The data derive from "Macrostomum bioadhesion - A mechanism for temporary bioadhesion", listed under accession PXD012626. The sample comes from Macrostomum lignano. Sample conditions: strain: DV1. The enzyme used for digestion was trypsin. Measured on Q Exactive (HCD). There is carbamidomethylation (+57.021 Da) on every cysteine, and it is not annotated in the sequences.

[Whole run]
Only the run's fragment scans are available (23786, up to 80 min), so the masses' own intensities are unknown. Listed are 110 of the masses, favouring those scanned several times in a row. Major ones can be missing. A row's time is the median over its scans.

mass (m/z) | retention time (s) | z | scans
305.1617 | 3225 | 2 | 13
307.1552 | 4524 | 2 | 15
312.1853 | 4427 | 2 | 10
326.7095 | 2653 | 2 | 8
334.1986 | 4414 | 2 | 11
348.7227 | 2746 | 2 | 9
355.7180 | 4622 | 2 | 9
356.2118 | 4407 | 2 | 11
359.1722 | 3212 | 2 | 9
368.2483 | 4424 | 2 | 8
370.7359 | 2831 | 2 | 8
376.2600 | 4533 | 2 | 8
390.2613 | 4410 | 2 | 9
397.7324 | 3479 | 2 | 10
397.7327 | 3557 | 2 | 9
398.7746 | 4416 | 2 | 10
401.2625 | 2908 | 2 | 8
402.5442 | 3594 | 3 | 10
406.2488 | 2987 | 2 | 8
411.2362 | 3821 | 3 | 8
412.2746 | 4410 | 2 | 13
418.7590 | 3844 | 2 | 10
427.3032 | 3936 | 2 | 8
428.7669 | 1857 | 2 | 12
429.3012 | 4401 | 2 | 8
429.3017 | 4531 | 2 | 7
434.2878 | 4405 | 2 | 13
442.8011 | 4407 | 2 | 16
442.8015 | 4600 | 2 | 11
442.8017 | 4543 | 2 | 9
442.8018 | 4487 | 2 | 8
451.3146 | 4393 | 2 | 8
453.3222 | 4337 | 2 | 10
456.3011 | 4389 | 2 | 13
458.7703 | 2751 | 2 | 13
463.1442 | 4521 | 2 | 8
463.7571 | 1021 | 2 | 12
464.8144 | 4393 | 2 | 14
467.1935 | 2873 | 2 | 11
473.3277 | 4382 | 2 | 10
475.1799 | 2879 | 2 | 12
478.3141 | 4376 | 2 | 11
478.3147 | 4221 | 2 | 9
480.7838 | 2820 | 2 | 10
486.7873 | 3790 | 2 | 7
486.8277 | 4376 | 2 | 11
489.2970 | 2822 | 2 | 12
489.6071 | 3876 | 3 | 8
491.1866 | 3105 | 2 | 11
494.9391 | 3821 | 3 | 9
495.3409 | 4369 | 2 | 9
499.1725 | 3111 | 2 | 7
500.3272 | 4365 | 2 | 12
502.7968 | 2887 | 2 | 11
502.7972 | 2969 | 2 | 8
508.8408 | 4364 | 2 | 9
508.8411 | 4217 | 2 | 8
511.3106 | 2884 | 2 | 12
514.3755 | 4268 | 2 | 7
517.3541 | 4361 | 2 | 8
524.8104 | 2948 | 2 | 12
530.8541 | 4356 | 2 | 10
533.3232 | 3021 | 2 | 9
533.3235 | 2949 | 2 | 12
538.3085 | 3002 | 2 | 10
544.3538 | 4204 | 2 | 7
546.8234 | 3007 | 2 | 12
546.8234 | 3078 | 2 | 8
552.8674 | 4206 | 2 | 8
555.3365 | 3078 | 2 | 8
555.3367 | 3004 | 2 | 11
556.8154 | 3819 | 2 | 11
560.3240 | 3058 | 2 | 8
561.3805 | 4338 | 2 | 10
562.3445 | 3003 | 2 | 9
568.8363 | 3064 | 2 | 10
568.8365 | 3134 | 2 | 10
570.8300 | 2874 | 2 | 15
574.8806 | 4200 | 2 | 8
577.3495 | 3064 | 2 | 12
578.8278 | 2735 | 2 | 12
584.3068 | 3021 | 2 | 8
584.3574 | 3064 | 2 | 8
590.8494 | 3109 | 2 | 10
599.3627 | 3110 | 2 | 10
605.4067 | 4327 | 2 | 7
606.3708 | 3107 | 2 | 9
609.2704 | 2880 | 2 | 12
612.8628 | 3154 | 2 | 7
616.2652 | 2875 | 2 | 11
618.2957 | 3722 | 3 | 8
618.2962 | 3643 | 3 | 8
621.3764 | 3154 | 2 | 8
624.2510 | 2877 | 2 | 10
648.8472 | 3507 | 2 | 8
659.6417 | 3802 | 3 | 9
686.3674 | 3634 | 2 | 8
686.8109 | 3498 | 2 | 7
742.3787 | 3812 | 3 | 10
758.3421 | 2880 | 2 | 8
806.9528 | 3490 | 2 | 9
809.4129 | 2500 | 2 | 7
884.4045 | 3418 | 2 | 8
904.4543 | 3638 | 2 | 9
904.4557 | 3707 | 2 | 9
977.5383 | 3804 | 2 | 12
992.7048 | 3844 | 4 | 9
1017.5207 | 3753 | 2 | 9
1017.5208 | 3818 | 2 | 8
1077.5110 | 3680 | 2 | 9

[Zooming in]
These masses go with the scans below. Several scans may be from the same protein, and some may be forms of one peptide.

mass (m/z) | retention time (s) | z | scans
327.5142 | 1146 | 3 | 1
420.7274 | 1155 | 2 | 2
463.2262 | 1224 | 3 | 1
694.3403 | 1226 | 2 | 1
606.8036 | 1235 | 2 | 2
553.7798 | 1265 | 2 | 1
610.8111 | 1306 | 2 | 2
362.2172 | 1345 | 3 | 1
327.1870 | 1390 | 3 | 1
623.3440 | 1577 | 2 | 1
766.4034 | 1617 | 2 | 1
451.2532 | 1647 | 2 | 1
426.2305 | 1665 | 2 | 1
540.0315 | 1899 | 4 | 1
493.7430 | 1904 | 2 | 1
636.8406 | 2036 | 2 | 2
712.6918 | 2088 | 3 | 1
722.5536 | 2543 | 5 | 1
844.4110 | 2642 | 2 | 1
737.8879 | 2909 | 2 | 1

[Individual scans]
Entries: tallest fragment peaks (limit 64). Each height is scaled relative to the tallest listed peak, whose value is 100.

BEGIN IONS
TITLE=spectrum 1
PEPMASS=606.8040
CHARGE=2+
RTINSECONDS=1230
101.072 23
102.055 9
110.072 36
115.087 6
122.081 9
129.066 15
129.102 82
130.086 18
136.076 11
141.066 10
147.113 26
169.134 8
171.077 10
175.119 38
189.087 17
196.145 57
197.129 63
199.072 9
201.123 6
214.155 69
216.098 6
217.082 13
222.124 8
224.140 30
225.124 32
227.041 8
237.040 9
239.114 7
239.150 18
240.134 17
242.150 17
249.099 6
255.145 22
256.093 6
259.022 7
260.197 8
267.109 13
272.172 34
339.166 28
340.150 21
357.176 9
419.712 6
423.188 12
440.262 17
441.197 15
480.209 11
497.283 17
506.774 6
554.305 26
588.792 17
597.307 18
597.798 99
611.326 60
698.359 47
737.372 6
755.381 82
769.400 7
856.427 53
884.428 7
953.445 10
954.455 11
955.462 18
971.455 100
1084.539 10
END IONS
Candidate peptides:
#1 QLDTGSGGGPAPR - very high, 99%
Source protein: Uncharacterized protein (BOX15_Mlig004100g1, A0A267GWL8)
Matched peaks:
| m/z | ion |
|---|---|
| 175.12 | y1+ |
| 272.17 | y2+ |
| 440.26 | y4+ |
| 497.28 | y5+ |
| 554.31 | y6+ |
| 611.33 | y7+ |
| 698.36 | y8+ |
| 755.38 | y9+ |
| 856.43 | y10+ |
| 971.46 | y11+ |
| 1084.54 | y12+ |
| 242.15 | b2+ |
| 357.18 | b3+ |
| 255.15 | y2-NH3+ |
| 737.37 | y9-H2O+ |
| 419.71 | y10-H2O++ |
| 953.45 | y11-H2O+ |
| 224.14 | b2-H2O+ |
| 225.12 | b2-NH3+ |
| 339.17 | b3-H2O+ |
| 340.15 | b3-NH3+ |
| 441.20 | b4-NH3+ |
| 101.07 | a1+ |
| 214.16 | a2+ |
| 597.80 | prec-H2O++ |
| 189.09 | internal DT-CO |
| 199.07 | internal DT-H2O |
| 217.08 | internal DT |
| 954.46 | y11-H2O+ 13C |

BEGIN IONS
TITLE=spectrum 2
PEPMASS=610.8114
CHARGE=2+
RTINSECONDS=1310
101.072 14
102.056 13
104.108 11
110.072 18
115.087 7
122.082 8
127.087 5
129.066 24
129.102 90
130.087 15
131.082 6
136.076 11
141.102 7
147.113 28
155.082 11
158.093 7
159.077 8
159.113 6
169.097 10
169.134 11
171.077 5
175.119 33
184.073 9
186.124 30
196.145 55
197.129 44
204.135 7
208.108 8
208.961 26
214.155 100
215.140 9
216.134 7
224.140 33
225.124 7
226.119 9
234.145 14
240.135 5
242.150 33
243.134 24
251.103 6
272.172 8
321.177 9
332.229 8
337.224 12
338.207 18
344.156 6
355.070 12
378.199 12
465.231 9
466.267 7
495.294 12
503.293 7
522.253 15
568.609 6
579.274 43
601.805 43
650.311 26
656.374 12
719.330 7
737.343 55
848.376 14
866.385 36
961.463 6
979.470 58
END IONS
Candidate peptides:
#1 QILESAGGSGSSK - very high, 99%
Source protein: Programmed cell death protein 5 (A0A1I8GH38)
Matched peaks:
| m/z | ion |
|---|---|
| 147.11 | y1+ |
| 234.15 | y2+ |
| 321.18 | y3+ |
| 378.20 | y4+ |
| 465.23 | y5+ |
| 522.25 | y6+ |
| 579.27 | y7+ |
| 650.31 | y8+ |
| 737.34 | y9+ |
| 866.39 | y10+ |
| 979.47 | y11+ |
| 242.15 | b2+ |
| 129.10 | y1-H2O+ |
| 130.09 | y1-NH3+ |
| 216.13 | y2-H2O+ |
| 719.33 | y9-H2O+ |
| 848.38 | y10-H2O+ |
| 961.46 | y11-H2O+ |
| 224.14 | b2-H2O+ |
| 225.12 | b2-NH3+ |
| 337.22 | b3-H2O+ |
| 338.21 | b3-NH3+ |
| 466.27 | b4-H2O+ |
| 101.07 | a1+ |
| 214.16 | a2+ |
| 601.81 | prec-H2O++ |
| 129.07 | internal AG |
| 131.08 | internal SA-CO |
| 159.08 | internal SA |
| 215.14 | internal LE-CO |
| 243.13 | internal LE |
| 102.06 | Imm-E |

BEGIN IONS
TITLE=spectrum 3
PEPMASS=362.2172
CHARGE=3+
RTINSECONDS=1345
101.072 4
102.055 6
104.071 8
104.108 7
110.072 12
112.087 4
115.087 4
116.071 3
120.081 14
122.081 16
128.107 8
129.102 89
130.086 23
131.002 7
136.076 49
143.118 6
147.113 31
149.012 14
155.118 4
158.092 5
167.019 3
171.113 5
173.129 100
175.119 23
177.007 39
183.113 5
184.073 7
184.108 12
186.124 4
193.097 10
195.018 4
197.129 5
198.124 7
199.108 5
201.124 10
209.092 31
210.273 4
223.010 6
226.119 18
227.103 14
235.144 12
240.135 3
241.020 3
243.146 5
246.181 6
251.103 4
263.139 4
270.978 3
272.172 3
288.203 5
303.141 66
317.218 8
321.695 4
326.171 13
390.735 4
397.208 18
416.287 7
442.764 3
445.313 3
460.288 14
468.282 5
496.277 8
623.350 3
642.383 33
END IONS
Candidate peptides:
#1 SLNKPEVAVK - very high, 99%
Source protein: ADP-ribosylation factor-like protein 6 (A0A1I8HJM1)
Matched peaks:
| m/z | ion |
|---|---|
| 147.11 | y1+ |
| 246.18 | y2+ |
| 317.22 | y3+ |
| 416.29 | y4+ |
| 642.38 | y6+ |
| 321.70 | y6++ |
| 442.76 | y8++ |
| 201.12 | b2+ |
| 129.10 | y1-H2O+ |
| 130.09 | y1-NH3+ |
| 183.11 | b2-H2O+ |
| 173.13 | a2+ |
| 326.17 | internal PEV |
| 397.21 | internal PEVA |
| 496.28 | internal PEVAV |
| 102.06 | Imm-E |

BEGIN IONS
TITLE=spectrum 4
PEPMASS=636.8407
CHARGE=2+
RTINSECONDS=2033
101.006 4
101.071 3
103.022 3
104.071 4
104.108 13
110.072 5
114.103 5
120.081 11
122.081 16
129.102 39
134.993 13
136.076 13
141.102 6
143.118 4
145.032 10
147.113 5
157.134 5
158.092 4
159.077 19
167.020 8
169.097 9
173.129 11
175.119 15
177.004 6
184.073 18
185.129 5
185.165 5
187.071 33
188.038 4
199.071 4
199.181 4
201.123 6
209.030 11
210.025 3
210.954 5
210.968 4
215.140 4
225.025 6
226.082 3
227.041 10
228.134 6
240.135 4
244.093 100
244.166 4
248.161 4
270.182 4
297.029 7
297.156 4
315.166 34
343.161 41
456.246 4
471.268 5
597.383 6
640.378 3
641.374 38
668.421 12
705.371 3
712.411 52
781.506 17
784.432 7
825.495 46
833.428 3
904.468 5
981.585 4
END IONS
Candidate peptides:
#1 SIPAAQMSLQAR - low, 50%
#2 something unlisted - low, 50%
Source protein: HD domain-containing protein (BOX15_Mlig025485g3, A0A267FQ82), if the peptide is right
Matched peaks:
| m/z | ion |
|---|---|
| 175.12 | y1+ |
| 705.37 | y6+ |
| 833.43 | y7+ |
| 904.47 | y8+ |
| 201.12 | b2+ |
| 158.09 | y1-NH3+ |
| 173.13 | a2+ |
| 270.18 | a3+ |
| 101.07 | Imm-Q |

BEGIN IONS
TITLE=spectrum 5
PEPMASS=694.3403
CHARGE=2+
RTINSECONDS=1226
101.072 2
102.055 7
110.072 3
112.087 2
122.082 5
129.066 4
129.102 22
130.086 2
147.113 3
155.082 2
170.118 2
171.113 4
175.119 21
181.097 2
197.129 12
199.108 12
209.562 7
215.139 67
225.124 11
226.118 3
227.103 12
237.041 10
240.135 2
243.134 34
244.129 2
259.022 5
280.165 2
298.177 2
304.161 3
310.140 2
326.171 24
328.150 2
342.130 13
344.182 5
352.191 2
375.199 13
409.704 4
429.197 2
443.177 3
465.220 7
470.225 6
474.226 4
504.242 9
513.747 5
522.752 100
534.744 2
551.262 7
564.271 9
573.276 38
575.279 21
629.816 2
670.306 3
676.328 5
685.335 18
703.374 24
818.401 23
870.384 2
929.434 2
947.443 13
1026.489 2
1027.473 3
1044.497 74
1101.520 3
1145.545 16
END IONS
Candidate peptides:
#1 EITPEDKAEAER - very high, 99%
Source protein: ADP-ribosylation factor-like protein 6 (A0A1I8HJM1)
Matched peaks:
| m/z | ion |
|---|---|
| 175.12 | y1+ |
| 304.16 | y2+ |
| 375.20 | y3+ |
| 504.24 | y4+ |
| 575.28 | y5+ |
| 703.37 | y6+ |
| 352.19 | y6++ |
| 818.40 | y7+ |
| 409.70 | y7++ |
| 947.44 | y8+ |
| 474.23 | y8++ |
| 1044.50 | y9+ |
| 522.75 | y9++ |
| 1145.55 | y10+ |
| 573.28 | y10++ |
| 629.82 | y11++ |
| 243.13 | b2+ |
| 344.18 | b3+ |
| 929.43 | y8-H2O+ |
| 465.22 | y8-H2O++ |
| 1026.49 | y9-H2O+ |
| 1027.47 | y9-NH3+ |
| 513.75 | y9-H2O++ |
| 564.27 | y10-H2O++ |
| 225.12 | b2-H2O+ |
| 326.17 | b3-H2O+ |
| 102.06 | a1+ |
| 215.14 | a2+ |
| 685.34 | prec-H2O++ |
| 171.11 | internal TP-CO |
| 181.10 | internal TP-H2O |
| 199.11 | internal TP |
| 227.10 | internal PE |
| 244.13 | internal DK |
| 310.14 | internal TPE-H2O |
| 328.15 | internal TPE |
| 342.13 | internal PED |
| 443.18 | internal TPED |
| 470.23 | internal PEDK |
| 670.31 | internal PEDKAE |
| 112.09 | Imm-R-NH3 |

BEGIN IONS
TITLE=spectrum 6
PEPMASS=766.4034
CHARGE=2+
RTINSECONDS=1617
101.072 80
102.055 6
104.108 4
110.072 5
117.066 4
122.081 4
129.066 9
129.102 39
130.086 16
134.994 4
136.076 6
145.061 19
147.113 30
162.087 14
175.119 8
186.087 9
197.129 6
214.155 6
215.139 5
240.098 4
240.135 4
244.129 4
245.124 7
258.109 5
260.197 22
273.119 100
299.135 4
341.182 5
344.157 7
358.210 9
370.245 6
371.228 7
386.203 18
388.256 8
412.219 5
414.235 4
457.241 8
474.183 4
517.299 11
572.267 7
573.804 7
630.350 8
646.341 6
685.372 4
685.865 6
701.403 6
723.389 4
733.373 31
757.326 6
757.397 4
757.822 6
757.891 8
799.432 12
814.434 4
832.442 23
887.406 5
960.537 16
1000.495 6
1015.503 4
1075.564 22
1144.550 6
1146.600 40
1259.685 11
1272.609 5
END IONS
Candidate peptides:
#1 SGQIADKVSEEQLK - very high, 99%
Source protein: Programmed cell death protein 5 (A0A1I8GH38)
Matched peaks:
| m/z | ion |
|---|---|
| 147.11 | y1+ |
| 260.20 | y2+ |
| 388.26 | y3+ |
| 517.30 | y4+ |
| 646.34 | y5+ |
| 733.37 | y6+ |
| 832.44 | y7+ |
| 960.54 | y8+ |
| 1075.56 | y9+ |
| 1146.60 | y10+ |
| 573.80 | y10++ |
| 1259.69 | y11+ |
| 630.35 | y11++ |
| 145.06 | b2+ |
| 273.12 | b3+ |
| 386.20 | b4+ |
| 457.24 | b5+ |
| 572.27 | b6+ |
| 799.43 | b8+ |
| 1015.50 | b10+ |
| 1144.55 | b11+ |
| 1272.61 | b12+ |
| 129.10 | y1-H2O+ |
| 130.09 | y1-NH3+ |
| 370.25 | y3-H2O+ |
| 371.23 | y3-NH3+ |
| 814.43 | y7-H2O+ |
| 685.37 | y12-H2O++ |
| 685.87 | y12-NH3++ |
| 117.07 | a2+ |
| 245.12 | a3+ |
| 358.21 | a4+ |
| 757.40 | prec-H2O++ |
| 757.89 | prec-NH3++ |
| 186.09 | internal GQ |
| 240.10 | internal EQ-H2O |
| 244.13 | internal DK |
| 258.11 | internal EQ |
| 414.24 | internal ADKV |
| 474.18 | internal SEEQ |
| 101.07 | Imm-Q |
| 102.06 | Imm-E |

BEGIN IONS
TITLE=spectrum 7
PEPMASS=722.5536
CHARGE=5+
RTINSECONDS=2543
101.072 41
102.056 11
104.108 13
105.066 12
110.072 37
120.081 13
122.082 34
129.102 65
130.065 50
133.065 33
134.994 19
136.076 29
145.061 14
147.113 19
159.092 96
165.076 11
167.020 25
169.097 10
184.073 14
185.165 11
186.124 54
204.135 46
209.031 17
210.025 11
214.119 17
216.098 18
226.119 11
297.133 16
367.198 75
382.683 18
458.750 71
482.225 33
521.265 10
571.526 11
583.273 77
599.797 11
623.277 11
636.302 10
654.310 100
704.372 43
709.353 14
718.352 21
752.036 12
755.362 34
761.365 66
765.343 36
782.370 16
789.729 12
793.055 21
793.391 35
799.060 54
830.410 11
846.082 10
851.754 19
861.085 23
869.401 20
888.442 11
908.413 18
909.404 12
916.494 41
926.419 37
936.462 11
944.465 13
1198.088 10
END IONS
Candidate peptides: no confident match

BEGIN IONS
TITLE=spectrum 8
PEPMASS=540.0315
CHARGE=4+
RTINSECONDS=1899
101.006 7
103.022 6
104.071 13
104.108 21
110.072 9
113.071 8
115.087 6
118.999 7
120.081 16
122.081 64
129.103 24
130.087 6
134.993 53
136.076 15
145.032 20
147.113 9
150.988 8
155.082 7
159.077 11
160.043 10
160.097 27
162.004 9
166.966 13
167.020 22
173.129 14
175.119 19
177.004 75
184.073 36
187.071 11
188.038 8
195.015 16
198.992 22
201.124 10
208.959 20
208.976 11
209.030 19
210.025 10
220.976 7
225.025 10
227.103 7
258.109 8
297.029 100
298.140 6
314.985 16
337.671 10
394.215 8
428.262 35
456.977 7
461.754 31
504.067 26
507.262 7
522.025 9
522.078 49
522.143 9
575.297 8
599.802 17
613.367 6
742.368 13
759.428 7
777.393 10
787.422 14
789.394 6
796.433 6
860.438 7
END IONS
Candidate peptides:
#1 HRGPEPIPEAGGVADVM(ox)PGVR - high, 90%
Source protein: Glucose-6-phosphate isomerase (BOX15_Mlig031053g1, A0A267GYV6)
Matched peaks:
| m/z | ion |
|---|---|
| 175.12 | y1+ |
| 428.26 | y4+ |
| 575.30 | y5+ |
| 789.39 | y7+ |
| 860.44 | y8+ |
| 337.67 | b6++ |
| 787.42 | b7+ |
| 394.22 | b7++ |
| 507.26 | b9++ |
| 599.80 | b12++ |
| 742.37 | b15++ |
| 796.43 | y8-CH4SO+ |
| 759.43 | a7+ |
| 110.07 | Imm-H |

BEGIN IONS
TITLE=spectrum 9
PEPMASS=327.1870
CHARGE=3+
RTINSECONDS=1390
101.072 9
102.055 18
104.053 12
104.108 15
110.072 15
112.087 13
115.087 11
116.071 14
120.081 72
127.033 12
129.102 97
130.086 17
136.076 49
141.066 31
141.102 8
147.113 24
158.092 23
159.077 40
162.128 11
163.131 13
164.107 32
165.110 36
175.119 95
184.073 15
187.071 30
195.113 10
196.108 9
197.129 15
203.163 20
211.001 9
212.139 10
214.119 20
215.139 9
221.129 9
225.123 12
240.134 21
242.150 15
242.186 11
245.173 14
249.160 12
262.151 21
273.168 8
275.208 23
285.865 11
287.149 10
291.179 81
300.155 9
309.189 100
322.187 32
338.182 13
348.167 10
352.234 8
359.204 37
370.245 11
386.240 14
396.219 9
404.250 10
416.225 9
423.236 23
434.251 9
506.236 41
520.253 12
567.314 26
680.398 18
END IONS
Candidate peptides:
#1 LGELYEKK - high, 90%
Source protein: Glucose-6-phosphate isomerase (BOX15_Mlig031053g1, A0A267GYV6)
Matched peaks:
| m/z | ion |
|---|---|
| 147.11 | y1+ |
| 275.21 | y2+ |
| 404.25 | y3+ |
| 567.31 | y4+ |
| 680.40 | y5+ |
| 300.16 | b3+ |
| 129.10 | y1-H2O+ |
| 130.09 | y1-NH3+ |
| 386.24 | y3-H2O+ |
| 396.22 | y6-H2O++ |
| 102.06 | Imm-E |
| 136.08 | Imm-Y |

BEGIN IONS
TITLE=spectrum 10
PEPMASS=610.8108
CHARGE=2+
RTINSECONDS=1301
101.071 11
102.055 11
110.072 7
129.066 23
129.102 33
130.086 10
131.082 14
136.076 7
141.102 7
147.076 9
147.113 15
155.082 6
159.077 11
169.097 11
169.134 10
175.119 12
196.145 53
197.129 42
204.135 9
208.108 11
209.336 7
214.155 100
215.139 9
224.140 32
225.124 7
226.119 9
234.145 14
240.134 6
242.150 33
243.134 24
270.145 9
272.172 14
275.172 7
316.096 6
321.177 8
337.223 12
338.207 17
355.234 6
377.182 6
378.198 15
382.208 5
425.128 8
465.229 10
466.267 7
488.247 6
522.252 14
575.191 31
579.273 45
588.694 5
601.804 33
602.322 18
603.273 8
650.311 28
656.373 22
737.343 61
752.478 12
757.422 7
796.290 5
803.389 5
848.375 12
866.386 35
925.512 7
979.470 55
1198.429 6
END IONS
The same precursor as scan 2 and at about the same time. Recurring here: that scan's y4+, y5+, y6+, y7+, y8+, y9+, y10+ and y11+.
Candidate peptides:
#1 QILESAGGSGSSK - very high, 99%
Source protein: Programmed cell death protein 5 (A0A1I8GH38)
Matched peaks:
| m/z | ion |
|---|---|
| 147.11 | y1+ |
| 234.15 | y2+ |
| 321.18 | y3+ |
| 378.20 | y4+ |
| 465.23 | y5+ |
| 522.25 | y6+ |
| 579.27 | y7+ |
| 650.31 | y8+ |
| 737.34 | y9+ |
| 866.39 | y10+ |
| 979.47 | y11+ |
| 242.15 | b2+ |
| 355.23 | b3+ |
| 129.10 | y1-H2O+ |
| 130.09 | y1-NH3+ |
| 848.38 | y10-H2O+ |
| 224.14 | b2-H2O+ |
| 225.12 | b2-NH3+ |
| 337.22 | b3-H2O+ |
| 338.21 | b3-NH3+ |
| 466.27 | b4-H2O+ |
| 101.07 | a1+ |
| 214.16 | a2+ |
| 601.80 | prec-H2O++ |
| 129.07 | internal AG |
| 131.08 | internal SA-CO |
| 159.08 | internal SA |
| 215.14 | internal LE-CO |
| 243.13 | internal LE |
| 102.06 | Imm-E |
Likely interfering peptide: QPAPATPAAAAAGK (2+), giving y2+ 204.14, b2+ 226.12, y3+ 275.17, y8+ 656.37, y9+ 757.42, y11+ 925.51

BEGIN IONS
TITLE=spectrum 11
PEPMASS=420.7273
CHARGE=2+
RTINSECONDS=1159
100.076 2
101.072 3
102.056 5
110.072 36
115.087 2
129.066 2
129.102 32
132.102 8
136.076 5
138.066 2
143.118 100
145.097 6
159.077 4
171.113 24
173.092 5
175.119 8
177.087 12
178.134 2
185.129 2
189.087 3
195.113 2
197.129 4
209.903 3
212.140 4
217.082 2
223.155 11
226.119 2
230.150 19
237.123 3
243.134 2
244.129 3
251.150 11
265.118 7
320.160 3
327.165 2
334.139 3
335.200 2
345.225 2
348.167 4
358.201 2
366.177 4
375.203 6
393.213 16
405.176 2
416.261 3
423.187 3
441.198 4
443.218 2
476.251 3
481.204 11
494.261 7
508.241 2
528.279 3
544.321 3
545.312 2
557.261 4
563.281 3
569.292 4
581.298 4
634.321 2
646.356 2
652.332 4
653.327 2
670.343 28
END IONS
Candidate peptides:
#1 AVLNHMR - high, 90%
Source protein: Glucose-6-phosphate isomerase (BOX15_Mlig031053g1, A0A267GYV6)
Matched peaks:
| m/z | ion |
|---|---|
| 175.12 | y1+ |
| 443.22 | y3+ |
| 557.26 | y4+ |
| 670.34 | y5+ |
| 171.11 | b2+ |
| 327.17 | y5-NH3++ |
| 143.12 | a2+ |
| 110.07 | Imm-H |

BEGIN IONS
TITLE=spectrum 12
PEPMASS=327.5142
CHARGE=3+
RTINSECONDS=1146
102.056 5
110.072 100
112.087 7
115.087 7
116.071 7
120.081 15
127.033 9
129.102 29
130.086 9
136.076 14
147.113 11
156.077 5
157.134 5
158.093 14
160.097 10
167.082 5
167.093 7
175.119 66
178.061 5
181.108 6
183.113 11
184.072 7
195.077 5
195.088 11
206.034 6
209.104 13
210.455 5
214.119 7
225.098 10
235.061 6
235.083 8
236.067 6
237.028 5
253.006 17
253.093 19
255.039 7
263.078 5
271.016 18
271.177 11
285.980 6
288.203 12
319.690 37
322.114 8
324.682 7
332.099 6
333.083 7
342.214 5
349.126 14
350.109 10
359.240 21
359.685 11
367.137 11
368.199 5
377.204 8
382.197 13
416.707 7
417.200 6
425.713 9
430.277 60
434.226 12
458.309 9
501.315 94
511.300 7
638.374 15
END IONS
Candidate peptides:
#1 LNDHAAAIR - very high, 99%
Source protein: ADP-ribosylation factor-like protein 6 (A0A1I8HJM1)
Matched peaks:
| m/z | ion |
|---|---|
| 175.12 | y1+ |
| 288.20 | y2+ |
| 359.24 | y3+ |
| 430.28 | y4+ |
| 501.32 | y5+ |
| 638.37 | y6+ |
| 319.69 | y6++ |
| 377.20 | y7++ |
| 434.23 | y8++ |
| 158.09 | y1-NH3+ |
| 271.18 | y2-NH3+ |
| 342.21 | y3-NH3+ |
| 368.20 | y7-H2O++ |
| 425.71 | y8-NH3++ |
| 181.11 | internal HA-CO |
| 209.10 | internal HA |
| 214.12 | internal AAA |
| 225.10 | internal DH-CO |
| 253.09 | internal DH |
| 367.14 | internal NDH |
| 110.07 | Imm-H |
| 112.09 | Imm-R-NH3 |

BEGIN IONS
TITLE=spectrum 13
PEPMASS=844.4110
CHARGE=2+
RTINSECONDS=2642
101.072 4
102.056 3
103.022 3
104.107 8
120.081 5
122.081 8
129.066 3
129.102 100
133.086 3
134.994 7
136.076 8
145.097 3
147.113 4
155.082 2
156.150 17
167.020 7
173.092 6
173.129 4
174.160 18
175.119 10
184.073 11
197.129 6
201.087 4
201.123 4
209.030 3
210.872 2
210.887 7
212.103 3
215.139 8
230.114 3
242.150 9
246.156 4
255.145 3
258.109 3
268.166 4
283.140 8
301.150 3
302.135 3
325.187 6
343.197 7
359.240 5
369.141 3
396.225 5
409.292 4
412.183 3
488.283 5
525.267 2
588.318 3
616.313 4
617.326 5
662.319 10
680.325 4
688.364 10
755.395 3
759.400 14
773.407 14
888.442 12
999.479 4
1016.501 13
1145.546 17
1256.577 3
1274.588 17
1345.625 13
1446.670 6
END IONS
Candidate peptides:
#1 GALTAEEQEAAEELAR - very high, 99%
Source protein: Signal recognition particle subunit SRP68 (A0A1I8HLE6)
Matched peaks:
| m/z | ion |
|---|---|
| 175.12 | y1+ |
| 246.16 | y2+ |
| 359.24 | y3+ |
| 488.28 | y4+ |
| 617.33 | y5+ |
| 688.36 | y6+ |
| 759.40 | y7+ |
| 888.44 | y8+ |
| 1016.50 | y9+ |
| 1145.55 | y10+ |
| 1274.59 | y11+ |
| 1345.63 | y12+ |
| 1446.67 | y13+ |
| 129.07 | b2+ |
| 242.15 | b3+ |
| 343.20 | b4+ |
| 999.48 | y9-NH3+ |
| 1256.58 | y11-H2O+ |
| 325.19 | b4-H2O+ |
| 396.23 | b5-H2O+ |
| 525.27 | b6-H2O+ |
| 101.07 | a2+ |
| 302.14 | internal TAE |
| 102.06 | Imm-E |

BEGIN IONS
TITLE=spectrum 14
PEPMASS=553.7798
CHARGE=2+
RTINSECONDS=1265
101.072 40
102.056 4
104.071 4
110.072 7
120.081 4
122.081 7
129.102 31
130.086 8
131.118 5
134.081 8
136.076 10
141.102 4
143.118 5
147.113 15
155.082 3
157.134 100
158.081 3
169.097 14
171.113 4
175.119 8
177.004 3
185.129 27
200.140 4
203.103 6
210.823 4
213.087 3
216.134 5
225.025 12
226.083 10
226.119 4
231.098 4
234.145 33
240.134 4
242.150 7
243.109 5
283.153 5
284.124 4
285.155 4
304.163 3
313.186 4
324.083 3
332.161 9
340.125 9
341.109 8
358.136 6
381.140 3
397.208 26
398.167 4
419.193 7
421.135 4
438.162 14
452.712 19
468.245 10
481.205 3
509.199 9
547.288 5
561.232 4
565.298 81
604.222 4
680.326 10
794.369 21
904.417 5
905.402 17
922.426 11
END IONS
Candidate peptides:
#1 ALQNDPAYSK - very high, 99%
Source protein: ADP-ribosylation factor-like protein 6 (A0A1I8HJM1)
Matched peaks:
| m/z | ion |
|---|---|
| 147.11 | y1+ |
| 234.15 | y2+ |
| 397.21 | y3+ |
| 468.25 | y4+ |
| 565.30 | y5+ |
| 283.15 | y5++ |
| 680.33 | y6+ |
| 794.37 | y7+ |
| 922.43 | y8+ |
| 185.13 | b2+ |
| 313.19 | b3+ |
| 129.10 | y1-H2O+ |
| 130.09 | y1-NH3+ |
| 216.13 | y2-H2O+ |
| 547.29 | y5-H2O+ |
| 904.42 | y8-H2O+ |
| 905.40 | y8-NH3+ |
| 452.71 | y8-H2O++ |
| 157.13 | a2+ |
| 141.10 | internal PA-CO |
| 169.10 | internal PA |
| 213.09 | internal DP |
| 242.15 | internal LQ |
| 243.11 | internal QN |
| 284.12 | internal DPA |
| 332.16 | internal PAY |
| 358.14 | internal QND |
| 398.17 | internal NDPA |
| 419.19 | internal PAYS |
| 101.07 | Imm-Q |
| 136.08 | Imm-Y |

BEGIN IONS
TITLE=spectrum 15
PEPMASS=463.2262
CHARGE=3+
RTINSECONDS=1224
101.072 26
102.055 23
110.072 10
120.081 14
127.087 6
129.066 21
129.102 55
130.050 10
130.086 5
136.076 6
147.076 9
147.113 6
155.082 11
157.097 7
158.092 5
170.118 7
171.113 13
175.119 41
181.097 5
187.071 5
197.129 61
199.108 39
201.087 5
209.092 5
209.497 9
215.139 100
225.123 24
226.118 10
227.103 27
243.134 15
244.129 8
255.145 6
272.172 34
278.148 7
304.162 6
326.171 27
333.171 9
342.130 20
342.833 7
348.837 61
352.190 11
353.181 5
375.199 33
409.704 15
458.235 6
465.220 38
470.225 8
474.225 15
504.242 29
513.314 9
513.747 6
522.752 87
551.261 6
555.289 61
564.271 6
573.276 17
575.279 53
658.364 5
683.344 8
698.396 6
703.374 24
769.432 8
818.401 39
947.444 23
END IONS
The same neutral mass as scan 5, in a different charge state and at about the same time. Recurring here: scan 5's y6+, y6++, y7+, y7++, y8+, y8++, y9++ and y10++.
Candidate peptides:
#1 EITPEDKAEAER - high, 90%
Source protein: ADP-ribosylation factor-like protein 6 (A0A1I8HJM1)
Matched peaks:
| m/z | ion |
|---|---|
| 175.12 | y1+ |
| 304.16 | y2+ |
| 375.20 | y3+ |
| 504.24 | y4+ |
| 575.28 | y5+ |
| 703.37 | y6+ |
| 352.19 | y6++ |
| 818.40 | y7+ |
| 409.70 | y7++ |
| 947.44 | y8+ |
| 474.23 | y8++ |
| 522.75 | y9++ |
| 348.84 | y9+++ |
| 573.28 | y10++ |
| 243.13 | b2+ |
| 158.09 | y1-NH3+ |
| 465.22 | y8-H2O++ |
| 513.75 | y9-H2O++ |
| 564.27 | y10-H2O++ |
| 225.12 | b2-H2O+ |
| 326.17 | b3-H2O+ |
| 102.06 | a1+ |
| 215.14 | a2+ |
| 171.11 | internal TP-CO |
| 181.10 | internal TP-H2O |
| 199.11 | internal TP |
| 201.09 | internal AE |
| 209.09 | internal PE-H2O |
| 227.10 | internal PE |
| 244.13 | internal DK |
| 342.13 | internal PED |
| 470.23 | internal PEDK |

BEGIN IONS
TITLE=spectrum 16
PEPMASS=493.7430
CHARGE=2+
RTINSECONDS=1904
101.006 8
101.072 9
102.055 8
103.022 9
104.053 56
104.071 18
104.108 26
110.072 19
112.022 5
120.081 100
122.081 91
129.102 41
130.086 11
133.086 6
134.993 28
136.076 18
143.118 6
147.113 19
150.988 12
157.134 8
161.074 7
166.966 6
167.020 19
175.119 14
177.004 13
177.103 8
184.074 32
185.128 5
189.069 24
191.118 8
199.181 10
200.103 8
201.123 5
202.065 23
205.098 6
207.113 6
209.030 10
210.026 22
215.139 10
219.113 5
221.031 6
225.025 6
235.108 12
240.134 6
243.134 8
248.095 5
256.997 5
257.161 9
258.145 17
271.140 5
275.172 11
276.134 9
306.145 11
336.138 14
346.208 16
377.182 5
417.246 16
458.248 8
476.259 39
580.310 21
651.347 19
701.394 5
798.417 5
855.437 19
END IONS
Candidate peptides:
#1 MGFAYAAQK - very high, 99%
Source protein: ADP-ribosylation factor-like protein 6 (A0A1I8HJM1)
Matched peaks:
| m/z | ion |
|---|---|
| 147.11 | y1+ |
| 275.17 | y2+ |
| 346.21 | y3+ |
| 417.25 | y4+ |
| 580.31 | y5+ |
| 651.35 | y6+ |
| 798.42 | y7+ |
| 855.44 | y8+ |
| 189.07 | b2+ |
| 336.14 | b3+ |
| 129.10 | y1-H2O+ |
| 130.09 | y1-NH3+ |
| 257.16 | y2-H2O+ |
| 258.15 | y2-NH3+ |
| 161.07 | a2+ |
| 271.14 | internal AAQ |
| 276.13 | internal GFA |
| 306.15 | internal AYA |
| 377.18 | internal AYAA |
| 101.07 | Imm-Q |
| 104.05 | Imm-M |
| 120.08 | Imm-F |
| 136.08 | Imm-Y |

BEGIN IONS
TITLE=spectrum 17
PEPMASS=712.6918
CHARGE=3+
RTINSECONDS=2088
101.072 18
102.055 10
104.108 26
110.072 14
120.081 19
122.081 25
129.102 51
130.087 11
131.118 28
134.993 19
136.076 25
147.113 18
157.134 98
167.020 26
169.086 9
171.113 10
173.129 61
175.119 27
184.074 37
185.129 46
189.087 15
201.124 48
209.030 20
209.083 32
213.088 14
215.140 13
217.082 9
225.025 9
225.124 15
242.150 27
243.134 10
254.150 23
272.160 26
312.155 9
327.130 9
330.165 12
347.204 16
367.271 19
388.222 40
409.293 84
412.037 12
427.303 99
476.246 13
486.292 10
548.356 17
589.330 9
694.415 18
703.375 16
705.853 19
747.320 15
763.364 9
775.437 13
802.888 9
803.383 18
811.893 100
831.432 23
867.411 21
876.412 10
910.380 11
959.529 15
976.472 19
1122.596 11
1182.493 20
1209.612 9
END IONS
Candidate peptides:
#1 ALSLEPDNSSYKQNLETAR - very high, 99%
Source protein: ADP-ribosylation factor-like protein 6 (A0A1I8HJM1)
Matched peaks:
| m/z | ion |
|---|---|
| 175.12 | y1+ |
| 347.20 | y3+ |
| 476.25 | y4+ |
| 589.33 | y5+ |
| 703.38 | y6+ |
| 831.43 | y7+ |
| 959.53 | y8+ |
| 1122.60 | y9+ |
| 1209.61 | y10+ |
| 705.85 | y12++ |
| 763.36 | y13++ |
| 811.89 | y14++ |
| 876.41 | y15++ |
| 976.47 | y17++ |
| 185.13 | b2+ |
| 272.16 | b3+ |
| 802.89 | y14-H2O++ |
| 803.38 | y14-NH3++ |
| 867.41 | y15-H2O++ |
| 254.15 | b3-H2O+ |
| 157.13 | a2+ |
| 312.16 | internal SLE-H2O |
| 327.13 | internal PDN |
| 330.17 | internal SLE |
| 101.07 | Imm-Q |
| 102.06 | Imm-E |
| 136.08 | Imm-Y |

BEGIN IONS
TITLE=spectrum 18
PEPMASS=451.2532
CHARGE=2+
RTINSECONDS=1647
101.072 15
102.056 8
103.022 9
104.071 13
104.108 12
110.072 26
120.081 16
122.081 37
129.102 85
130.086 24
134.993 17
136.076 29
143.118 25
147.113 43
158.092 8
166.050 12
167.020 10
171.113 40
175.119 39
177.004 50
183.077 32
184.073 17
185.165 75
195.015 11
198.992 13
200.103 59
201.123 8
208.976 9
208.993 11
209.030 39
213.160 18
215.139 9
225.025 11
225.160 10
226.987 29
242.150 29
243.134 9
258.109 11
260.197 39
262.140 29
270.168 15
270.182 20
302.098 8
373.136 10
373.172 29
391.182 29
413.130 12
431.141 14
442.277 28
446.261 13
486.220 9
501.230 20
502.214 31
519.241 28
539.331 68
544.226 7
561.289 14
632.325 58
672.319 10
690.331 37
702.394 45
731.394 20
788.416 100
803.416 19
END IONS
Candidate peptides:
#1 IGVLQEDK - very high, 99%
Source protein: Small ribosomal subunit protein uS4 (A0A1I8HPE0)
Matched peaks:
| m/z | ion |
|---|---|
| 147.11 | y1+ |
| 262.14 | y2+ |
| 391.18 | y3+ |
| 519.24 | y4+ |
| 632.33 | y5+ |
| 731.39 | y6+ |
| 788.42 | y7+ |
| 171.11 | b2+ |
| 270.18 | b3+ |
| 129.10 | y1-H2O+ |
| 130.09 | y1-NH3+ |
| 373.17 | y3-H2O+ |
| 501.23 | y4-H2O+ |
| 502.21 | y4-NH3+ |
| 143.12 | a2+ |
| 373.14 | internal QED |
| 486.22 | internal LQED |
| 101.07 | Imm-Q |
| 102.06 | Imm-E |

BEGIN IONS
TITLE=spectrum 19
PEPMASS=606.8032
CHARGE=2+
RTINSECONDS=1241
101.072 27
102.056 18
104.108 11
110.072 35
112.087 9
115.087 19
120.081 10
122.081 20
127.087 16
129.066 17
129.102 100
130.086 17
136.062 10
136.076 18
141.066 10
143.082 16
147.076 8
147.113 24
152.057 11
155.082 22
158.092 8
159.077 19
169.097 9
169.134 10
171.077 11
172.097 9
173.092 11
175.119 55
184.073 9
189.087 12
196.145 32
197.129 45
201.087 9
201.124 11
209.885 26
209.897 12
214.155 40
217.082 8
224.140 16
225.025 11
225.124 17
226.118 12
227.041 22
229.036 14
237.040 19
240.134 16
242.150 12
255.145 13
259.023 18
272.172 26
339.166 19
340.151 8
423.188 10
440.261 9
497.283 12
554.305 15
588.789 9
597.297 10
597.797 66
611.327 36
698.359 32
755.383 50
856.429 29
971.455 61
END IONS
The same precursor as scan 1 and at about the same time. Shared peaks include scan 1's y4+, y5+, y6+, y7+, y8+, y9+, y10+ and y11+.
Candidate peptides:
#1 QLDTGSGGGPAPR - very high, 99%
Source protein: Uncharacterized protein (BOX15_Mlig004100g1, A0A267GWL8)
Matched peaks:
| m/z | ion |
|---|---|
| 175.12 | y1+ |
| 272.17 | y2+ |
| 440.26 | y4+ |
| 497.28 | y5+ |
| 554.31 | y6+ |
| 611.33 | y7+ |
| 698.36 | y8+ |
| 755.38 | y9+ |
| 856.43 | y10+ |
| 971.46 | y11+ |
| 242.15 | b2+ |
| 158.09 | y1-NH3+ |
| 255.15 | y2-NH3+ |
| 224.14 | b2-H2O+ |
| 225.12 | b2-NH3+ |
| 339.17 | b3-H2O+ |
| 340.15 | b3-NH3+ |
| 101.07 | a1+ |
| 214.16 | a2+ |
| 597.80 | prec-H2O++ |
| 127.09 | internal GP-CO |
| 141.07 | internal TG-H2O |
| 155.08 | internal GP |
| 159.08 | internal TG |
| 169.10 | internal PA |
| 189.09 | internal DT-CO |
| 217.08 | internal DT |
| 226.12 | internal GPA |
| 112.09 | Imm-R-NH3 |

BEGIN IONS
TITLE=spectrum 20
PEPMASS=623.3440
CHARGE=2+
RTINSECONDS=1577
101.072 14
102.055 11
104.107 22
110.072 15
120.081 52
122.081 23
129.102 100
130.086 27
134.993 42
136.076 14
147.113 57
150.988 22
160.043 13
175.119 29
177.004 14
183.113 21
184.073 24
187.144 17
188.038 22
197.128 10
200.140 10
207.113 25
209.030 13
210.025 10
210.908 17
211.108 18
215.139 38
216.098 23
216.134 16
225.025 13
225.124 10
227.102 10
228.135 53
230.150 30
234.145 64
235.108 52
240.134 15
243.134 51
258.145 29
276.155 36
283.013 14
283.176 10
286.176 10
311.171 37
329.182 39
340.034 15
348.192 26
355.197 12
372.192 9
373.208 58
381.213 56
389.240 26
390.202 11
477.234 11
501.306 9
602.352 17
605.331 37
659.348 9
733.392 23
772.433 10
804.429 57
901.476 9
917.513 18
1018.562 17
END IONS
Candidate peptides:
#1 LNTLAMTKPEK - high, 90%
Source protein: Programmed cell death protein 5 (A0A1I8GH38)
Matched peaks:
| m/z | ion |
|---|---|
| 147.11 | y1+ |
| 276.16 | y2+ |
| 373.21 | y3+ |
| 501.31 | y4+ |
| 602.35 | y5+ |
| 733.39 | y6+ |
| 804.43 | y7+ |
| 917.51 | y8+ |
| 1018.56 | y9+ |
| 228.14 | b2+ |
| 329.18 | b3+ |
| 129.10 | y1-H2O+ |
| 130.09 | y1-NH3+ |
| 258.15 | y2-H2O+ |
| 355.20 | y3-H2O+ |
| 211.11 | b2-NH3+ |
| 311.17 | b3-H2O+ |
| 200.14 | a2+ |
| 286.18 | internal TLA |
| 102.06 | Imm-E |

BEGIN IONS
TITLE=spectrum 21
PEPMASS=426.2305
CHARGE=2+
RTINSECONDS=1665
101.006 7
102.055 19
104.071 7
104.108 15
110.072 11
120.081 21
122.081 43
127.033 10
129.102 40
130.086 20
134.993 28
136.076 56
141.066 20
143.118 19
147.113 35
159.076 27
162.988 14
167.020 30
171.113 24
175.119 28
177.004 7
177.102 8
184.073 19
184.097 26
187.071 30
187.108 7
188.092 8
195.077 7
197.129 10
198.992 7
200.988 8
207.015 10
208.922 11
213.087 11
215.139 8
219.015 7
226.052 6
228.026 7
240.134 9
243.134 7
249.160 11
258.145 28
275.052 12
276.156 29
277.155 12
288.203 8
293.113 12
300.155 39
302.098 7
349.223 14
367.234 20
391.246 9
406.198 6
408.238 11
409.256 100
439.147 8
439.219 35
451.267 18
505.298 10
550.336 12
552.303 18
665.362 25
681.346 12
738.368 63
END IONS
Relative to scan 9, the neutral mass is about 128.09 Da lighter. Shared peaks include scan 9's b3+ and y1+. Moved by the same mass: that scan's y3+ to 276.16 (y2+ here), y4+ to 439.22 (y3+ here), y5+ to 552.30 (y4+ here).
Candidate peptides:
#1 LGELYEK - very high, 99%
Source protein: Glucose-6-phosphate isomerase (BOX15_Mlig031053g1, A0A267GYV6)
Matched peaks:
| m/z | ion |
|---|---|
| 147.11 | y1+ |
| 276.16 | y2+ |
| 439.22 | y3+ |
| 552.30 | y4+ |
| 681.35 | y5+ |
| 738.37 | y6+ |
| 171.11 | b2+ |
| 300.16 | b3+ |
| 129.10 | y1-H2O+ |
| 130.09 | y1-NH3+ |
| 258.15 | y2-H2O+ |
| 143.12 | a2+ |
| 406.20 | internal ELY |
| 102.06 | Imm-E |
| 136.08 | Imm-Y |

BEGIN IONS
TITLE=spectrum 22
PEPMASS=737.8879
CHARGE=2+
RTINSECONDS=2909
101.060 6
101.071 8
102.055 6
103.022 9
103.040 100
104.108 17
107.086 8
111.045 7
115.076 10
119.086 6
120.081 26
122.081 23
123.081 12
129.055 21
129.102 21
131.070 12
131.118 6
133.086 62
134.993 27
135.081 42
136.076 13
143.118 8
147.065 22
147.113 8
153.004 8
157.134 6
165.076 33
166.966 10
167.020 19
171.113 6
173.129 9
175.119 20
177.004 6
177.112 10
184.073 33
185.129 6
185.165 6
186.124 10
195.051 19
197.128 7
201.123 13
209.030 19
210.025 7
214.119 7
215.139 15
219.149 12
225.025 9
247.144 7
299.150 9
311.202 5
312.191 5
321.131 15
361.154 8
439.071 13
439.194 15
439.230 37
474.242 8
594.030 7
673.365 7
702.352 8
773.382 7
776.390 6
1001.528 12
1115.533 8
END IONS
Candidate peptides:
#1 NVM(ox)LSQILDQAAR - moderate, 65%
#2 something unlisted - very low, 35%
Source protein: Programmed cell death protein 5 (A0A1I8GH38), if the peptide is right
Matched peaks:
| m/z | ion |
|---|---|
| 175.12 | y1+ |
| 673.37 | y6+ |
| 1001.53 | y9+ |
| 214.12 | b2+ |
| 361.15 | b3+ |
| 474.24 | b4+ |
| 186.12 | a2+ |
| 101.07 | Imm-Q |

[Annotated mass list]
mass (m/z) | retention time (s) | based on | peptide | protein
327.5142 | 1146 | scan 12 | LNDHAAAIR | ADP-ribosylation factor-like protein 6 (A0A1I8HJM1)
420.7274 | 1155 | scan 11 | AVLNHMR | Glucose-6-phosphate isomerase (A0A267GYV6)
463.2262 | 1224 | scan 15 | EITPEDKAEAER | ADP-ribosylation factor-like protein 6 (A0A1I8HJM1)
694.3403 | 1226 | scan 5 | EITPEDKAEAER | ADP-ribosylation factor-like protein 6 (A0A1I8HJM1)
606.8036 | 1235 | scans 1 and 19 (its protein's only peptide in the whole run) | QLDTGSGGGPAPR | Uncharacterized protein (A0A267GWL8) (rests on one peptide)
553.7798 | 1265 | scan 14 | ALQNDPAYSK | ADP-ribosylation factor-like protein 6 (A0A1I8HJM1)
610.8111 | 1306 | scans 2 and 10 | QILESAGGSGSSK | Programmed cell death protein 5 (A0A1I8GH38)
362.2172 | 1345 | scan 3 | SLNKPEVAVK | ADP-ribosylation factor-like protein 6 (A0A1I8HJM1)
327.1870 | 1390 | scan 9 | LGELYEKK | Glucose-6-phosphate isomerase (A0A267GYV6)
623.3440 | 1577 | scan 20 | LNTLAMTKPEK | Programmed cell death protein 5 (A0A1I8GH38)
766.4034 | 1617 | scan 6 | SGQIADKVSEEQLK | Programmed cell death protein 5 (A0A1I8GH38)
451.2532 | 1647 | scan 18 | IGVLQEDK | Small ribosomal subunit protein uS4 (A0A1I8HPE0)
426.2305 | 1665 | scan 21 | LGELYEK | Glucose-6-phosphate isomerase (A0A267GYV6)
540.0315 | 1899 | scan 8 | HRGPEPIPEAGGVADVM(ox)PGVR | Glucose-6-phosphate isomerase (A0A267GYV6)
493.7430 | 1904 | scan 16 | MGFAYAAQK | ADP-ribosylation factor-like protein 6 (A0A1I8HJM1)
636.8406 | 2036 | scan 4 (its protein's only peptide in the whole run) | SIPAAQMSLQAR (uncertain) | HD domain-containing protein (A0A267FQ82), if the peptide is right (rests on one peptide)
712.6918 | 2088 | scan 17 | ALSLEPDNSSYKQNLETAR | ADP-ribosylation factor-like protein 6 (A0A1I8HJM1)
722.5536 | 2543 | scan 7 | not assigned | -
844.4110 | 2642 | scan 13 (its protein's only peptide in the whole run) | GALTAEEQEAAEELAR | Signal recognition particle subunit SRP68 (A0A1I8HLE6) (rests on one peptide)
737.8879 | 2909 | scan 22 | NVM(ox)LSQILDQAAR (uncertain) | Programmed cell death protein 5 (A0A1I8GH38), if the peptide is right

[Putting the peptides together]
- Scans 2, 6, 10 and 20: 3 peptides of Programmed cell death protein 5 (A0A1I8GH38). These scans cover residues 52-62 and 76-102 of its 122 residues. Scan 22 may belong here too.
- Scans 3, 5, 12, 14, 15, 16 and 17: 6 peptides of ADP-ribosylation factor-like protein 6 (A0A1I8HJM1). These scans cover residues 71-80, 82-93, 138-146, 151-160, 165-173 and 185-203 of its 955 residues.
- Scans 8, 9, 11 and 21: 4 peptides of Glucose-6-phosphate isomerase (BOX15_Mlig031053g1, A0A267GYV6). These scans cover residues 25-32 and 117-144 of its 568 residues.